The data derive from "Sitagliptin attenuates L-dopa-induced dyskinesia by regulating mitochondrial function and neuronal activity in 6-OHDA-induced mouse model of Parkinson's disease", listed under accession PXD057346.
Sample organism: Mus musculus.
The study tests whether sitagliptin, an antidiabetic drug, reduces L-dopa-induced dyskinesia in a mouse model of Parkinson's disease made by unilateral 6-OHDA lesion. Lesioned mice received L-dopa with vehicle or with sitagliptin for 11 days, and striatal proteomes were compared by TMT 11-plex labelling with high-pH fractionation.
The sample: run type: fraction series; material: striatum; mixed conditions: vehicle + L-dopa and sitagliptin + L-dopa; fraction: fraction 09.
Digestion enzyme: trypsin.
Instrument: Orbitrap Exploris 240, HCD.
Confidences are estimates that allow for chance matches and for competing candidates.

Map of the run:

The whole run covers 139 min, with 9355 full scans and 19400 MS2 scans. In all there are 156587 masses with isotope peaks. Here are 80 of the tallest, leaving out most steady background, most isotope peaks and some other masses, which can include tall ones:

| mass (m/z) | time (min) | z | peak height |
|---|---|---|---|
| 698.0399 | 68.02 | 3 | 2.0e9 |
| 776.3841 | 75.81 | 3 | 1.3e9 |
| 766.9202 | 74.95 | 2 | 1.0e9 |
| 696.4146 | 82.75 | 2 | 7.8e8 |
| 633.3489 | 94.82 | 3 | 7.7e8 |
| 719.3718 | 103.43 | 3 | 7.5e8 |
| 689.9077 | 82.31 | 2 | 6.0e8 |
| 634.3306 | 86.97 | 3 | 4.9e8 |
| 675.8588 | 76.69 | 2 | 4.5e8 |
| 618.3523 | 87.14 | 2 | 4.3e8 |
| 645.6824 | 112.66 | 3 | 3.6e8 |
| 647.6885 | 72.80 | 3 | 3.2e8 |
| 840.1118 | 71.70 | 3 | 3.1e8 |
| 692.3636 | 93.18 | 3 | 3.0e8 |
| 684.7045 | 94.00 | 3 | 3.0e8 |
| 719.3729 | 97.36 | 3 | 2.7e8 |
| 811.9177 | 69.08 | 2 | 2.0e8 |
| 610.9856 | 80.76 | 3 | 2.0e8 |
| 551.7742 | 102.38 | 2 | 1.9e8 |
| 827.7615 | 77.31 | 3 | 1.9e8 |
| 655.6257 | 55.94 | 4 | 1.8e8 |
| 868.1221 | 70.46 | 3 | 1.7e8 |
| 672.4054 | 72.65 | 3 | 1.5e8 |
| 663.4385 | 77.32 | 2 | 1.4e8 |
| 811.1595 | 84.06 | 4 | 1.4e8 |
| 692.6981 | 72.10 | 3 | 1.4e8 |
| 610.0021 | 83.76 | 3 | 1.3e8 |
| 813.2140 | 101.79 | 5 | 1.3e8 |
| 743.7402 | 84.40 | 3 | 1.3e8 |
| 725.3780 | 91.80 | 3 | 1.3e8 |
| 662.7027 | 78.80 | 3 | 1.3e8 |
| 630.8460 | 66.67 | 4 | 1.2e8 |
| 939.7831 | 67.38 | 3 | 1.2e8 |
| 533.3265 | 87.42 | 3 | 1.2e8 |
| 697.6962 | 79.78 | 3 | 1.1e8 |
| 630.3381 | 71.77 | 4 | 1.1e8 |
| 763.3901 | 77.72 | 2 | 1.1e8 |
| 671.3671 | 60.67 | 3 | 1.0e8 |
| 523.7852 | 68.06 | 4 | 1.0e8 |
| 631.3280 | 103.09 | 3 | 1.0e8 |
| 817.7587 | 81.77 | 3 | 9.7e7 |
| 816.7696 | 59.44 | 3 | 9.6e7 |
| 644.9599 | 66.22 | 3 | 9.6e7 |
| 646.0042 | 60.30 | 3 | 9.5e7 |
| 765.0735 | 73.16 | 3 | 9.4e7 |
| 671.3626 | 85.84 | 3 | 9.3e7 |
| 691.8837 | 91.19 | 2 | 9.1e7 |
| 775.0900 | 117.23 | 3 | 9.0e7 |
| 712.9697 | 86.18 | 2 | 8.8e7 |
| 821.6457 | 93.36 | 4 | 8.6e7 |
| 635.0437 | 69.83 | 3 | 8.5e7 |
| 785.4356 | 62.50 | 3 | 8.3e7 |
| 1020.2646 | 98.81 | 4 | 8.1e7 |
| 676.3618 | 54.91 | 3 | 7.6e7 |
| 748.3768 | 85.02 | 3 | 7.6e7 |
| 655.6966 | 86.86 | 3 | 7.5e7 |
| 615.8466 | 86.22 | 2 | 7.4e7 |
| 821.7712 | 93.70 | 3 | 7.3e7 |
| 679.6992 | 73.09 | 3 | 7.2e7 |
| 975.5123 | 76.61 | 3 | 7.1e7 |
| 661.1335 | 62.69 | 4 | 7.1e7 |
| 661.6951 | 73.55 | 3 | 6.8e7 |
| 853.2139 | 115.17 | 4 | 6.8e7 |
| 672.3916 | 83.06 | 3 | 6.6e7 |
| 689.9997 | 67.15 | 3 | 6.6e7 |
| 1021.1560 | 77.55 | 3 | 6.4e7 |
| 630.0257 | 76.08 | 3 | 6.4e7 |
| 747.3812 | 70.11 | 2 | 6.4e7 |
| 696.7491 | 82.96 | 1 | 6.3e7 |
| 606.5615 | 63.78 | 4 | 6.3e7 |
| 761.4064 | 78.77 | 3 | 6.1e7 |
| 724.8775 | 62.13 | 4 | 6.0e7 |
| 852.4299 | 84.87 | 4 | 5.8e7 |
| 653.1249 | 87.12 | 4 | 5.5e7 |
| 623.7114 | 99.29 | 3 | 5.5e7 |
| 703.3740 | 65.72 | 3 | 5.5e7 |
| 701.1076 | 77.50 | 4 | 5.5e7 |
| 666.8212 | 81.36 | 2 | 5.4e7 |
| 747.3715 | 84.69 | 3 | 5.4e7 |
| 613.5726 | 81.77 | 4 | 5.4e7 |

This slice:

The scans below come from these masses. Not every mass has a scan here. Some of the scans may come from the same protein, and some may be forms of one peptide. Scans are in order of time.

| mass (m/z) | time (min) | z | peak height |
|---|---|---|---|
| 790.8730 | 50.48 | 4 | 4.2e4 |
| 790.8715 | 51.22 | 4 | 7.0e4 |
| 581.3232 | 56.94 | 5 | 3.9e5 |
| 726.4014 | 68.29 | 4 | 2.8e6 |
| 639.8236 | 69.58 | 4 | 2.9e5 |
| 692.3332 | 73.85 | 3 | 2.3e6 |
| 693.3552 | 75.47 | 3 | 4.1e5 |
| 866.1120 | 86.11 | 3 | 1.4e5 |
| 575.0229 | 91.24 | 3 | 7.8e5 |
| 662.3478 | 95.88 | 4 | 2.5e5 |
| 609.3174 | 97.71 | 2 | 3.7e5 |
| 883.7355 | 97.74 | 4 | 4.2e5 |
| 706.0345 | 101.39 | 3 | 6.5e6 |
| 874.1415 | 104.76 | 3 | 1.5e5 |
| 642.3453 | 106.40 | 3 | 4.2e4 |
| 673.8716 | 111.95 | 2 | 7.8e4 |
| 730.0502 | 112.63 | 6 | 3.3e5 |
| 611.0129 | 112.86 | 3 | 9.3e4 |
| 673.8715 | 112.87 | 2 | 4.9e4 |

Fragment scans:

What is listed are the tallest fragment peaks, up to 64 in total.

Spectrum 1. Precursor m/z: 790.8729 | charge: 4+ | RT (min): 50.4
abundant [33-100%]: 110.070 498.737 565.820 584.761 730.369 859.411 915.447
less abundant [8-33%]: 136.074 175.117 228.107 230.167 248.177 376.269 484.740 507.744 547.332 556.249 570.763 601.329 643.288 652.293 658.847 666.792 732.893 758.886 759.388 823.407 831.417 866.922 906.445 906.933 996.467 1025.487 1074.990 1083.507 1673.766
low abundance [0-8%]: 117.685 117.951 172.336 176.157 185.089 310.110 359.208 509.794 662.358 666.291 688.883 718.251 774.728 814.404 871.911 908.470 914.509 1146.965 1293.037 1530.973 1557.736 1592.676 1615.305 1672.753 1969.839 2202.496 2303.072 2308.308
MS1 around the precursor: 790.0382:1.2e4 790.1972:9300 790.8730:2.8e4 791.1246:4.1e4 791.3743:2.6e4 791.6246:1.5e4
Best hit: [+229.1629]-ELEEEHN[+0.9840]GYPSEAEADQALRDGNK[+229.1629], probability 0.99
Annotation: 110.07 Imm-H; 136.07 Imm-Y; 185.09 internal-PS; 230.17 tag ion; 310.11 internal-HN[+0.9840]G; 359.21 b1; 376.27 y1; 498.74 b6++; 547.33 y3; 556.25 b7++; 565.82 y8++; 584.76 b8++; 601.33 b3; 658.85 y10++; 662.36 y4; 666.29 b9++; 666.79 b9++ iso1; 730.37 b4; 758.89 y12++; 759.39 y12++ iso1; 814.40 y13-H2O++; 823.41 y13++; 831.42 a5; 859.41 b5; 866.92 y14++; 906.45 y15-H2O++; 906.93 y15-NH3++; 914.51 y6-NH3; 915.45 y15++; 996.47 b6; 1025.49 y17++

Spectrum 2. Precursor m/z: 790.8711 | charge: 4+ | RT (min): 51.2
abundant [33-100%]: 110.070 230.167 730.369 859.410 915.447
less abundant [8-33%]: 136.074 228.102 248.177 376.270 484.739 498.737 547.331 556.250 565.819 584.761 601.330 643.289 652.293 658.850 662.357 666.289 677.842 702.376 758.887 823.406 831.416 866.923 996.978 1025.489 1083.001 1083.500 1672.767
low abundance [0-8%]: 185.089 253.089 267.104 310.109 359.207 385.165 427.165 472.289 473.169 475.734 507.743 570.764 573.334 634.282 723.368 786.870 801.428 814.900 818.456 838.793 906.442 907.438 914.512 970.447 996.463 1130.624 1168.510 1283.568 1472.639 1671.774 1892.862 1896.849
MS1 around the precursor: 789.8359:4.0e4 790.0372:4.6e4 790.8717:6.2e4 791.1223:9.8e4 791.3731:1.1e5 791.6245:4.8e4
The same precursor as scan 1. Recurring here: scan 1's y4, y8++, y10++, y12++, y13++, y14++, y15++ and y17++.
Best hit: [+229.1629]-ELEEEHN[+0.9840]GYPSEAEADQALRDGNK[+229.1629], probability 0.99
Annotation: 110.07 Imm-H; 136.07 Imm-Y; 185.09 internal-PS; 230.17 tag ion; 253.09 internal-HN[+0.9840]; 267.10 internal-EH; 310.11 internal-HN[+0.9840]G; 359.21 b1; 376.27 y1; 385.17 internal-PSEA; 472.29 b2; 473.17 internal-HN[+0.9840]GY; 498.74 b6++; 547.33 y3; 556.25 b7++; 565.82 y8++; 573.33 a3; 584.76 b8++; 601.33 b3; 658.85 y10++; 662.36 y4; 666.29 b9++; 702.38 a4; 723.37 y11++; 730.37 b4; 758.89 y12++; 801.43 y5-NH3; 814.90 y13-NH3++; 818.46 y5; 823.41 y13++; 831.42 a5; 859.41 b5; 866.92 y14++; 906.44 y15-H2O++; 914.51 y6-NH3; 915.45 y15++; 996.46 b6; 996.98 y16++; 1025.49 y17++; 1083.00 y18++; 1083.50 y18++ iso1; 1130.62 y8; 1168.51 b8

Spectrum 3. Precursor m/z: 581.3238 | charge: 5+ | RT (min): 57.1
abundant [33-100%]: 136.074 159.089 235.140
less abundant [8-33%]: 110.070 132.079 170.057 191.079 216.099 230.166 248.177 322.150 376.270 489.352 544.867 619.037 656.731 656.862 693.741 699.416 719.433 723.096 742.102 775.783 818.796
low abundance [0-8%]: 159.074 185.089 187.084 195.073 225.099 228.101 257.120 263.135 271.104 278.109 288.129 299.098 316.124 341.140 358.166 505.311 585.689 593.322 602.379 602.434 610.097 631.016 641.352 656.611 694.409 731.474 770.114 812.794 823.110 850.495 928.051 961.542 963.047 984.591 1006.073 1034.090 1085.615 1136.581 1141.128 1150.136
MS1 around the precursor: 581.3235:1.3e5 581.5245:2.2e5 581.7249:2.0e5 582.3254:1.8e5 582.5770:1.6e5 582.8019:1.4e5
Best hit: [+229.1629]-VYWETGAQITSPHDK[+229.1629]EILK[+229.1629], probability 0.90
Annotation: 110.07 Imm-H; 136.07 Imm-Y; 159.09 Imm-W; 230.17 tag ion; 257.12 internal-GAQ; 358.17 internal-TGAQ; 376.27 y1; 489.35 y2; 544.87 y5++; 602.38 y6++; 602.43 y3; 719.43 y8++; 731.47 y4

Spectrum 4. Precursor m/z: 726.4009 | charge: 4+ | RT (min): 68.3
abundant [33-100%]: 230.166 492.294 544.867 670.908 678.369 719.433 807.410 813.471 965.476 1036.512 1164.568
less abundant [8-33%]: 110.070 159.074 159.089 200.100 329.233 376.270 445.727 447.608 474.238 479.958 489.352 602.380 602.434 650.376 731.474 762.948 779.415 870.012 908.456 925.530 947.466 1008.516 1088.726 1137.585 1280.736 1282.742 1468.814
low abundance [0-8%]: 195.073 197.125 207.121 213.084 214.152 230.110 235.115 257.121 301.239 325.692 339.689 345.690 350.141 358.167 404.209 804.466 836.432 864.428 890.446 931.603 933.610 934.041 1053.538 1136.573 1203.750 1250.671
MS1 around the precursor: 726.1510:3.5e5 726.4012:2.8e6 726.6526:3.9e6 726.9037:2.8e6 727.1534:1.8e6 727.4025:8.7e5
The same neutral mass as scan 3, in a different charge state, but 11 min later. Recurring here: scan 3's y1, y2, y3, y4, y5++, y6++ and y8++.
Best hit: [+229.1629]-VYWETGAQITSPHDK[+229.1629]EILK[+229.1629], probability 0.99
Annotation: 110.07 Imm-H; 159.07 internal-TG; 159.09 Imm-W; 200.10 internal-AQ; 207.12 internal-PH-CO; 230.11 internal-TGA; 230.17 tag ion; 235.12 internal-PH; 257.12 internal-GAQ; 301.24 a1; 329.23 b1; 350.14 internal-YW; 358.17 internal-TGAQ; 376.27 y1; 447.61 y7+++; 479.96 y8+++; 489.35 y2; 492.29 b2; 544.87 y5++; 602.38 y6++; 602.43 y3; 650.38 a3; 670.91 y7++; 678.37 b3; 719.43 y8++; 731.47 y4; 762.95 y9++; 779.42 a4; 804.47 y10-H2O++; 807.41 b4; 813.47 y10++; 836.43 internal-PHDK[+229.1629]E; 870.01 y11++; 890.45 b5-H2O; 908.46 b5; 925.53 y12-NH3++; 934.04 y12++; 947.47 b6-H2O; 965.48 b6; 1008.52 a7; 1036.51 b7; 1088.73 y5; 1136.57 a8; 1137.59 a8 iso1; 1164.57 b8; 1203.75 y6

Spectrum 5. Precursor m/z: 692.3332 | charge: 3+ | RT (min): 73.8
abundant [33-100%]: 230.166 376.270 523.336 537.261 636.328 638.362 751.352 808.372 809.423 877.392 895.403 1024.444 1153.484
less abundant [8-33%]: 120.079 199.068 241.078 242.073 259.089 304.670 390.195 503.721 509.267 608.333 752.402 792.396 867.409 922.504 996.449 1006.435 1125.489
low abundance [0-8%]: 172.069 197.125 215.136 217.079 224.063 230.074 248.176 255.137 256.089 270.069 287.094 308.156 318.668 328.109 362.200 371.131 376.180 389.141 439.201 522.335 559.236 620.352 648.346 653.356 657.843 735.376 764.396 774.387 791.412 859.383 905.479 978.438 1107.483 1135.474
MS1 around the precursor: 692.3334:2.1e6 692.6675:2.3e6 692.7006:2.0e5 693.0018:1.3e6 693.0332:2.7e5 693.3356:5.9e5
Best hit: [+229.1629]-C[+57.0215]FVDGSEEIGNDFK[+229.1629], probability 0.99
Annotation: 120.08 Imm-F; 172.07 internal-GN; 199.07 internal-SE-H2O; 217.08 internal-SE; 230.07 internal-ND; 230.17 tag ion; 241.08 internal-EE-H2O; 259.09 internal-EE; 287.09 internal-GND; 362.20 a1; 376.27 y1; 390.20 b1; 509.27 a2; 523.34 y2; 537.26 b2; 608.33 a3; 620.35 y3-H2O; 636.33 b3; 638.36 y3; 735.38 y4-NH3; 751.35 b4; 752.40 y4; 791.41 y5-H2O; 792.40 y5-NH3; 808.37 b5; 809.42 y5; 867.41 a6; 877.39 b6-H2O; 895.40 b6; 905.48 y6-NH3; 922.50 y6; 996.45 a7; 1006.44 b7-H2O; 1024.44 b7; 1125.49 a8; 1135.47 b8-H2O; 1153.48 b8

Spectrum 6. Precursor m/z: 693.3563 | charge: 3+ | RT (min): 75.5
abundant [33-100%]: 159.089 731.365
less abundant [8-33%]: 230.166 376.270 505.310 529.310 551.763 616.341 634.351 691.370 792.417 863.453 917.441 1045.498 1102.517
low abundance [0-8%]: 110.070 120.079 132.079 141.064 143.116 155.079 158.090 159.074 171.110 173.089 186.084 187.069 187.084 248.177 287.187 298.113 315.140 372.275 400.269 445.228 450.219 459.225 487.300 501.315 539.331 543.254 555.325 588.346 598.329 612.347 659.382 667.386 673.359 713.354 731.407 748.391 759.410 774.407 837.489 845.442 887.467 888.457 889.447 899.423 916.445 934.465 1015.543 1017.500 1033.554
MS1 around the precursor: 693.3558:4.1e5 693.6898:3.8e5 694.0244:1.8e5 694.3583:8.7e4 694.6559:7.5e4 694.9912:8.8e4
Best hit: [+229.1629]-GLESDWQGLATGEEK[+229.1629], probability 0.99
Annotation: 141.06 internal-TG-H2O; 143.12 internal-GL-CO; 155.08 internal-AT-H2O; 158.09 internal-QG-CO; 159.07 internal-TG; 159.09 Imm-W; 171.11 internal-GL; 173.09 internal-AT; 186.08 internal-QG; 187.07 internal-GE; 230.17 tag ion; 287.19 b1; 315.14 internal-WQ; 372.28 a2; 376.27 y1; 400.27 b2; 487.30 y2-H2O; 501.32 a3; 505.31 y2; 529.31 b3; 588.35 a4; 598.33 b4-H2O; 616.34 b4; 634.35 y3; 673.36 y4-H2O; 691.37 y4; 713.35 b5-H2O; 731.37 b5; 774.41 y5-H2O; 792.42 y5; 845.44 y6-H2O; 863.45 y6; 889.45 a6; 899.42 b6-H2O; 917.44 b6; 1015.54 y8-H2O; 1017.50 a7; 1033.55 y8; 1045.50 b7; 1102.52 b8

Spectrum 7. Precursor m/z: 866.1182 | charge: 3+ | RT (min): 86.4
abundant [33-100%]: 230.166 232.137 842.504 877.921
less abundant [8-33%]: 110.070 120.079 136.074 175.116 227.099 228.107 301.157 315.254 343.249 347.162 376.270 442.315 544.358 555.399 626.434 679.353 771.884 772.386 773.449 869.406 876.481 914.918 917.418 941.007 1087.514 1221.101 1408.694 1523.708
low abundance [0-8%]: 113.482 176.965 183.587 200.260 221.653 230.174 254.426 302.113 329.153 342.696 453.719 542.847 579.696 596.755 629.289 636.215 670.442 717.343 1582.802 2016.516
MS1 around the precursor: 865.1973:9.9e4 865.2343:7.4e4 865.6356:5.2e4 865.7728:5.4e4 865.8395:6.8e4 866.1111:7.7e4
Best hit: [+229.1629]-IVLATDPDADRLAVAELQEN[+0.9840]GR, probability 0.99
Annotation: 175.12 y1; 230.17 tag ion; 232.14 y2; 315.25 a1; 329.15 y3-H2O; 343.25 b1; 347.16 y3; 442.32 b2; 555.40 b3; 626.43 b4; 717.34 y6; 771.88 y14++; 772.39 y14++ iso1; 842.50 b6; 869.41 y16-NH3++; 877.92 y16++; 917.42 y8; 1087.51 y10

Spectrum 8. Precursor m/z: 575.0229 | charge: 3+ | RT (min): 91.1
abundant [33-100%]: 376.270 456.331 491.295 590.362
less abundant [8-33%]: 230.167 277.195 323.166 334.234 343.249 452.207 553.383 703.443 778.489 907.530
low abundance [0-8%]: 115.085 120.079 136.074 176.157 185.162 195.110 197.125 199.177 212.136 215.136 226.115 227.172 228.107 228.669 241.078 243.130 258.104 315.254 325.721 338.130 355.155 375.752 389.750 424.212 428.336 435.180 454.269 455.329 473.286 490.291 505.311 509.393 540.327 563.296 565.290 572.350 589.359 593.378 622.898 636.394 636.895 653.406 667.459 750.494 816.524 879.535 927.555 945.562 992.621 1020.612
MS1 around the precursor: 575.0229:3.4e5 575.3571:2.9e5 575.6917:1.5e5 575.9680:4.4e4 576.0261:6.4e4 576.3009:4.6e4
Best hit: [+229.1629]-LLPPQEILVDK[+229.1629], probability 0.99
Annotation: 195.11 internal-PP; 199.18 internal-IL-CO; 215.14 internal-EI-CO; 226.12 internal-PQ; 227.17 internal-IL; 230.17 tag ion; 243.13 internal-EI; 258.10 internal-QE; 315.25 a1; 323.17 internal-PPQ; 343.25 b1; 355.16 internal-PQE; 376.27 y1; 428.34 a2; 452.21 internal-PPQE; 456.33 b2; 473.29 y6++; 491.30 y2; 553.38 b3; 565.29 internal-PPQEI; 572.35 y3-H2O; 590.36 y3; 703.44 y4; 750.49 a5; 778.49 b5; 816.52 y5; 879.54 a6; 907.53 b6; 927.56 y6-H2O; 945.56 y6; 992.62 a7; 1020.61 b7

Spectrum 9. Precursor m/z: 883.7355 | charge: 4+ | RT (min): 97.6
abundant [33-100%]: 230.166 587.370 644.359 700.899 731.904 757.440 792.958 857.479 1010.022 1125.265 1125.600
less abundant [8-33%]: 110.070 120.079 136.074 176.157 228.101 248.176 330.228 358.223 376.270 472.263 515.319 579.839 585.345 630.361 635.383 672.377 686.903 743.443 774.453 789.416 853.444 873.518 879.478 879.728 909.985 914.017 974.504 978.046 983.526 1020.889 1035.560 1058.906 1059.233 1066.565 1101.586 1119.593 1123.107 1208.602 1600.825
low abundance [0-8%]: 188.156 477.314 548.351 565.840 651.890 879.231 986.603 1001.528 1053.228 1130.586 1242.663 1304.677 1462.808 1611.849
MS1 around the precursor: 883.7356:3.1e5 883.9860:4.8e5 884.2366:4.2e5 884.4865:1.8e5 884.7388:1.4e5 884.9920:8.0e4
Best hit: [+229.1629]-QNLSK[+229.1629]EELIAELQDC[+57.0215]EGLIVRSATK[+229.1629], probability 0.99
Annotation: 230.17 tag ion; 330.23 a1; 358.22 b1; 376.27 y1; 472.26 b2; 477.31 y2; 515.32 b5++; 548.35 y3; 579.84 b6++; 585.35 b3; 587.37 y9++; 635.38 y4; 644.36 b7++; 651.89 y10++; 672.38 b4; 700.90 b8++; 731.90 y11++; 757.44 b9++; 774.45 y5-NH3; 789.42 y12++; 792.96 b10++; 853.44 y13++; 857.48 b11++; 873.52 y6-NH3; 879.23 precursor-H2O++++; 879.48 precursor-NH3++++; 879.73 precursor-NH3++++ iso1; 909.99 y14++; 914.02 b12++; 974.50 y15++; 978.05 b13++; 986.60 y7-NH3; 1010.02 y16++; 1020.89 y23+++; 1035.56 b14++; 1058.91 y24+++; 1059.23 y24+++ iso1; 1066.57 y17++; 1123.11 y18++; 1208.60 b17++; 1462.81 y11

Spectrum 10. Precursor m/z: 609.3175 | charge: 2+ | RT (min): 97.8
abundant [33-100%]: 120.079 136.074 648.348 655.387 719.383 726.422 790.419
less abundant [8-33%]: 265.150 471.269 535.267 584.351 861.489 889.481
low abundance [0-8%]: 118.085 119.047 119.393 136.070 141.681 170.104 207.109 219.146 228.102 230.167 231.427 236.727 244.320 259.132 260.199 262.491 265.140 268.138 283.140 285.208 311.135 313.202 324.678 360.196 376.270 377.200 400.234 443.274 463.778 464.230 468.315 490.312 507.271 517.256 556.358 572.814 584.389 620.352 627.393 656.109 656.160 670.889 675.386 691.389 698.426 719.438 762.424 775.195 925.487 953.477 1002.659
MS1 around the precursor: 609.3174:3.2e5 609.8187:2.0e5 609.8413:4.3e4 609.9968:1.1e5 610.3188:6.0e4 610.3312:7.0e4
Best hit: [+229.1629]-M[+15.9949]SALAAYFV, probability 0.99
Annotation: 118.09 y1; 120.08 Imm-F; 136.07 Imm-Y; 230.17 tag ion; 265.15 y2; 283.14 internal-YF-CO; 311.14 internal-YF; 377.20 b1; 400.23 b2-CH4SO; 464.23 b2; 471.27 b3-CH4SO; 507.27 a3; 517.26 b3-H2O; 535.27 b3; 584.35 b4-CH4SO; 620.35 a4; 648.35 b4; 655.39 b5-CH4SO; 691.39 a5; 719.38 b5; 726.42 b6-CH4SO; 762.42 a6; 790.42 b6; 889.48 b7-CH4SO; 925.49 a7; 953.48 b7

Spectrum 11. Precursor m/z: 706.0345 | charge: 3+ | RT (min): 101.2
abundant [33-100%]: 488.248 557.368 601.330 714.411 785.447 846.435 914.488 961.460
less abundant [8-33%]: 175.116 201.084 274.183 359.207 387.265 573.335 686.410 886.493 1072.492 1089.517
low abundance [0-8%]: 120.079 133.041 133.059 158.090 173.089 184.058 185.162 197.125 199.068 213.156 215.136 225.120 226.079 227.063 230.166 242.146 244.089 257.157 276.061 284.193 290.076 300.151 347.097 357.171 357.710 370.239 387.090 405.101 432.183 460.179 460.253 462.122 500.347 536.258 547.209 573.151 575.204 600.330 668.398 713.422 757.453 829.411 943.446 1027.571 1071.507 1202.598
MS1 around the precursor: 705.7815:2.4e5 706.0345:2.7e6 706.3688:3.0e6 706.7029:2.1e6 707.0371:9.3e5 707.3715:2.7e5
Best hit: [+229.1629]-EELIAELQDC[+57.0215]EGLIVR, probability 0.99
Annotation: 133.04 Imm-C(cam); 158.09 y1-NH3; 173.09 internal-AE-CO; 175.12 y1; 185.16 internal-IV-CO; 201.08 internal-AE; 213.16 internal-IV; 230.17 tag ion; 242.15 internal-LQ; 244.09 internal-QD; 257.16 y2-NH3; 274.18 y2; 276.06 internal-DC[+57.0215]; 284.19 internal-GLI; 290.08 internal-C[+57.0215]E; 300.15 internal-EGL; 347.10 internal-C[+57.0215]EG; 357.17 internal-LQD; 359.21 b1; 370.24 y3-NH3; 387.09 internal-DC[+57.0215]E-H2O; 387.27 y3; 405.10 internal-DC[+57.0215]E; 460.18 internal-C[+57.0215]EGL; 460.25 a2; 462.12 internal-DC[+57.0215]EG; 488.25 b2; 500.35 y4; 536.26 y9-H2O++; 557.37 y5; 573.34 a3; 601.33 b3; 668.40 y6-H2O; 686.41 y6; 714.41 b4; 757.45 a5; 785.45 b5; 829.41 y7-NH3; 846.44 y7; 886.49 a6; 914.49 b6; 943.45 y8-H2O; 961.46 y8; 1027.57 b7; 1071.51 y9-H2O; 1072.49 y9-NH3; 1089.52 y9; 1202.60 y10

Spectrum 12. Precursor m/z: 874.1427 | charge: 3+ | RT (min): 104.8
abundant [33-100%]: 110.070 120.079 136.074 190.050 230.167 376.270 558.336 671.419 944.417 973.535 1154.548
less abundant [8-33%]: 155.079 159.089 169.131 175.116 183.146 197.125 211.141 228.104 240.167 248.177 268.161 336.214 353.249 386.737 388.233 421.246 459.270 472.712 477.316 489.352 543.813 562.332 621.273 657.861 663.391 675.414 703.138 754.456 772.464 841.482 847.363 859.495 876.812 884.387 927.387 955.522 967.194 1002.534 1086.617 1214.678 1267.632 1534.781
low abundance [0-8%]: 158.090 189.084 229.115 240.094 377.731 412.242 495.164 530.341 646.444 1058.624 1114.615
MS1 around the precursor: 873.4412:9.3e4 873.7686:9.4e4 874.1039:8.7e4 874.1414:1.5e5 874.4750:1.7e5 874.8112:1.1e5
Best hit: [+229.1629]-SAAVLTSNLPGILPLPPEEESTR, probability 0.99
Annotation: 155.08 internal-PG; 158.09 y1-NH3; 175.12 y1; 183.15 internal-LP-CO; 189.08 internal-TS; 211.14 internal-LP; 230.17 tag ion; 268.16 internal-LPG; 388.23 b2; 459.27 b3; 472.71 y8++; 530.34 a4; 558.34 b4; 621.27 y5; 671.42 b5; 754.46 b6-H2O; 772.46 b6; 841.48 b7-H2O; 847.36 y7; 859.50 b7; 927.39 y8-NH3; 944.42 y8; 955.52 b8-H2O; 973.54 b8; 1058.62 a9; 1086.62 b9; 1154.55 y10; 1267.63 y11; 1534.78 y14

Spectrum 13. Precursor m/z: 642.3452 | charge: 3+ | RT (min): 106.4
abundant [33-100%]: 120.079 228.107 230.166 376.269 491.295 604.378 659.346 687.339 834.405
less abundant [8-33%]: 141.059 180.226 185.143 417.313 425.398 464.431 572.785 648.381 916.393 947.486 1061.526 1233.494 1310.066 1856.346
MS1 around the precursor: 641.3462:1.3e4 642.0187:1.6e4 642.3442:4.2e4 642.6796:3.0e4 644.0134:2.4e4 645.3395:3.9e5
Best hit: [+229.1629]-VDNEFLNM[+15.9949]LLDK[+229.1629], probability 0.99
Annotation: 120.08 Imm-F; 230.17 tag ion; 376.27 y1; 491.30 y2; 604.38 y3; 659.35 a4; 687.34 b4; 834.41 b5; 947.49 b6; 1061.53 b7

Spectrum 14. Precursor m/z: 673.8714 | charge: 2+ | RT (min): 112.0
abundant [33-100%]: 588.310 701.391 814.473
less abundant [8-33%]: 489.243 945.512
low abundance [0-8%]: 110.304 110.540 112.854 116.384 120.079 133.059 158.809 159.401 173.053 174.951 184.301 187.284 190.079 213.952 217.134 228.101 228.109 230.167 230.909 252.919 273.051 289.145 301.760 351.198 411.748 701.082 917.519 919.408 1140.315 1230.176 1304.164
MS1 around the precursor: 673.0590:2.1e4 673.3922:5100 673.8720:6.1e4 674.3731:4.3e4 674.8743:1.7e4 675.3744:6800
Best hit: [+229.1629]-GSDVIIMLVGN, probability 0.99
Annotation: 133.06 y1; 173.05 y2-NH3; 190.08 y2; 230.17 tag ion; 289.15 y3; 489.24 b3; 588.31 b4; 701.39 b5; 814.47 b6; 917.52 a7; 945.51 b7

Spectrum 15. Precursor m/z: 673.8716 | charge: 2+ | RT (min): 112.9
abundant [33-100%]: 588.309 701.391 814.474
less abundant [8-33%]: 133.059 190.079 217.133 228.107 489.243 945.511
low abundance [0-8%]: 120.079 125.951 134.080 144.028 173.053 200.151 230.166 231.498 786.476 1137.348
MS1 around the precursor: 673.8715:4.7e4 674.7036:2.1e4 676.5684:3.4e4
The same precursor as scan 14. Shared peaks include scan 14's b3, b4, b5, b6, b7, y1 and y2.
Best hit: [+229.1629]-GSDVIIMLVGN, probability 0.99
Annotation: 133.06 y1; 173.05 y2-NH3; 190.08 y2; 230.17 tag ion; 489.24 b3; 588.31 b4; 701.39 b5; 786.48 a6; 814.47 b6; 945.51 b7

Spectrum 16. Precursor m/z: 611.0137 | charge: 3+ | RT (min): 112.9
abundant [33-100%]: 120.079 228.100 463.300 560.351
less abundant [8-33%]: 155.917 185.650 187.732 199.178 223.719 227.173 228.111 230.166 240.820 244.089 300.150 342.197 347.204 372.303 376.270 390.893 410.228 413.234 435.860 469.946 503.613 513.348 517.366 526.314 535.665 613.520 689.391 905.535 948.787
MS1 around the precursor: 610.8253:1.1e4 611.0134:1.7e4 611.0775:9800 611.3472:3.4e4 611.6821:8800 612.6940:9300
Best hit: LIDALIENFLEPSK[+229.1629], probability 0.99
Annotation: 120.08 Imm-F; 199.18 a2; 227.17 b2; 230.17 tag ion; 244.09 internal-EN; 300.15 internal-IDA; 342.20 b3; 376.27 y1; 413.23 b4; 463.30 y2; 526.31 b5; 560.35 y3; 689.39 y4

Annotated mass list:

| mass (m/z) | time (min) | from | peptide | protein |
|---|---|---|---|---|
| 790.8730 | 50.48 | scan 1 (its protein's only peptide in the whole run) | [+229.1629]-ELEEEHN[+0.9840]GYPSEAEADQALRDGNK[+229.1629] | Mtmr1 (rests on one peptide) |
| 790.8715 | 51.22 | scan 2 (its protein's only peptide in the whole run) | [+229.1629]-ELEEEHN[+0.9840]GYPSEAEADQALRDGNK[+229.1629] | Mtmr1 (rests on one peptide) |
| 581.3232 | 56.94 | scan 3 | [+229.1629]-VYWETGAQITSPHDK[+229.1629]EILK[+229.1629] | Pgm2l1 |
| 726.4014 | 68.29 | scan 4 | [+229.1629]-VYWETGAQITSPHDK[+229.1629]EILK[+229.1629] | Pgm2l1 |
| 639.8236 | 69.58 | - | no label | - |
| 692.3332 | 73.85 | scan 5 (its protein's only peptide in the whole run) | [+229.1629]-C[+57.0215]FVDGSEEIGNDFK[+229.1629] | Cxadr (rests on one peptide) |
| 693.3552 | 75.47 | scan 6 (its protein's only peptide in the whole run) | [+229.1629]-GLESDWQGLATGEEK[+229.1629] | Fgd6 (rests on one peptide) |
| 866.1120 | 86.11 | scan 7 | [+229.1629]-IVLATDPDADRLAVAELQEN[+0.9840]GR | Pgm2l1 |
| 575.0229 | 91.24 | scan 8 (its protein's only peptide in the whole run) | [+229.1629]-LLPPQEILVDK[+229.1629] | Ryr3 (rests on one peptide) |
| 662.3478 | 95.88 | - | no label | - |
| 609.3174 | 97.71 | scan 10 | [+229.1629]-M[+15.9949]SALAAYFV | Top3b |
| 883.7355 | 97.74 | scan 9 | [+229.1629]-QNLSK[+229.1629]EELIAELQDC[+57.0215]EGLIVRSATK[+229.1629] | Phgdh |
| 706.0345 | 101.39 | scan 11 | [+229.1629]-EELIAELQDC[+57.0215]EGLIVR | Phgdh |
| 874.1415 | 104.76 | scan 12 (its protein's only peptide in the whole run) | [+229.1629]-SAAVLTSNLPGILPLPPEEESTR | Crybg3 (rests on one peptide) |
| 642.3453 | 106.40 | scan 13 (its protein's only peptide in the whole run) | [+229.1629]-VDNEFLNM[+15.9949]LLDK[+229.1629] | Sugp2 (rests on one peptide) |
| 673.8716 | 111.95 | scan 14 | [+229.1629]-GSDVIIMLVGN | Rab6a (or a close relative) |
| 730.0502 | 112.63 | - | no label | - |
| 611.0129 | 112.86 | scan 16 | LIDALIENFLEPSK[+229.1629] | Pgm2l1 |
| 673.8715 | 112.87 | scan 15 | [+229.1629]-GSDVIIMLVGN | Rab6a (or a close relative) |

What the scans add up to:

- Scans 3, 4, 7 and 16: 3 peptides of Glucose 1,6-bisphosphate synthase (Pgm2l1, Q8CAA7). These scans cover residues 186-204, 327-348 and 600-613 of its 621 residues.
- Scans 9 and 11: 2 peptides of D-3-phosphoglycerate dehydrogenase (Phgdh, Q61753). These scans cover residues 34-58 of its 533 residues.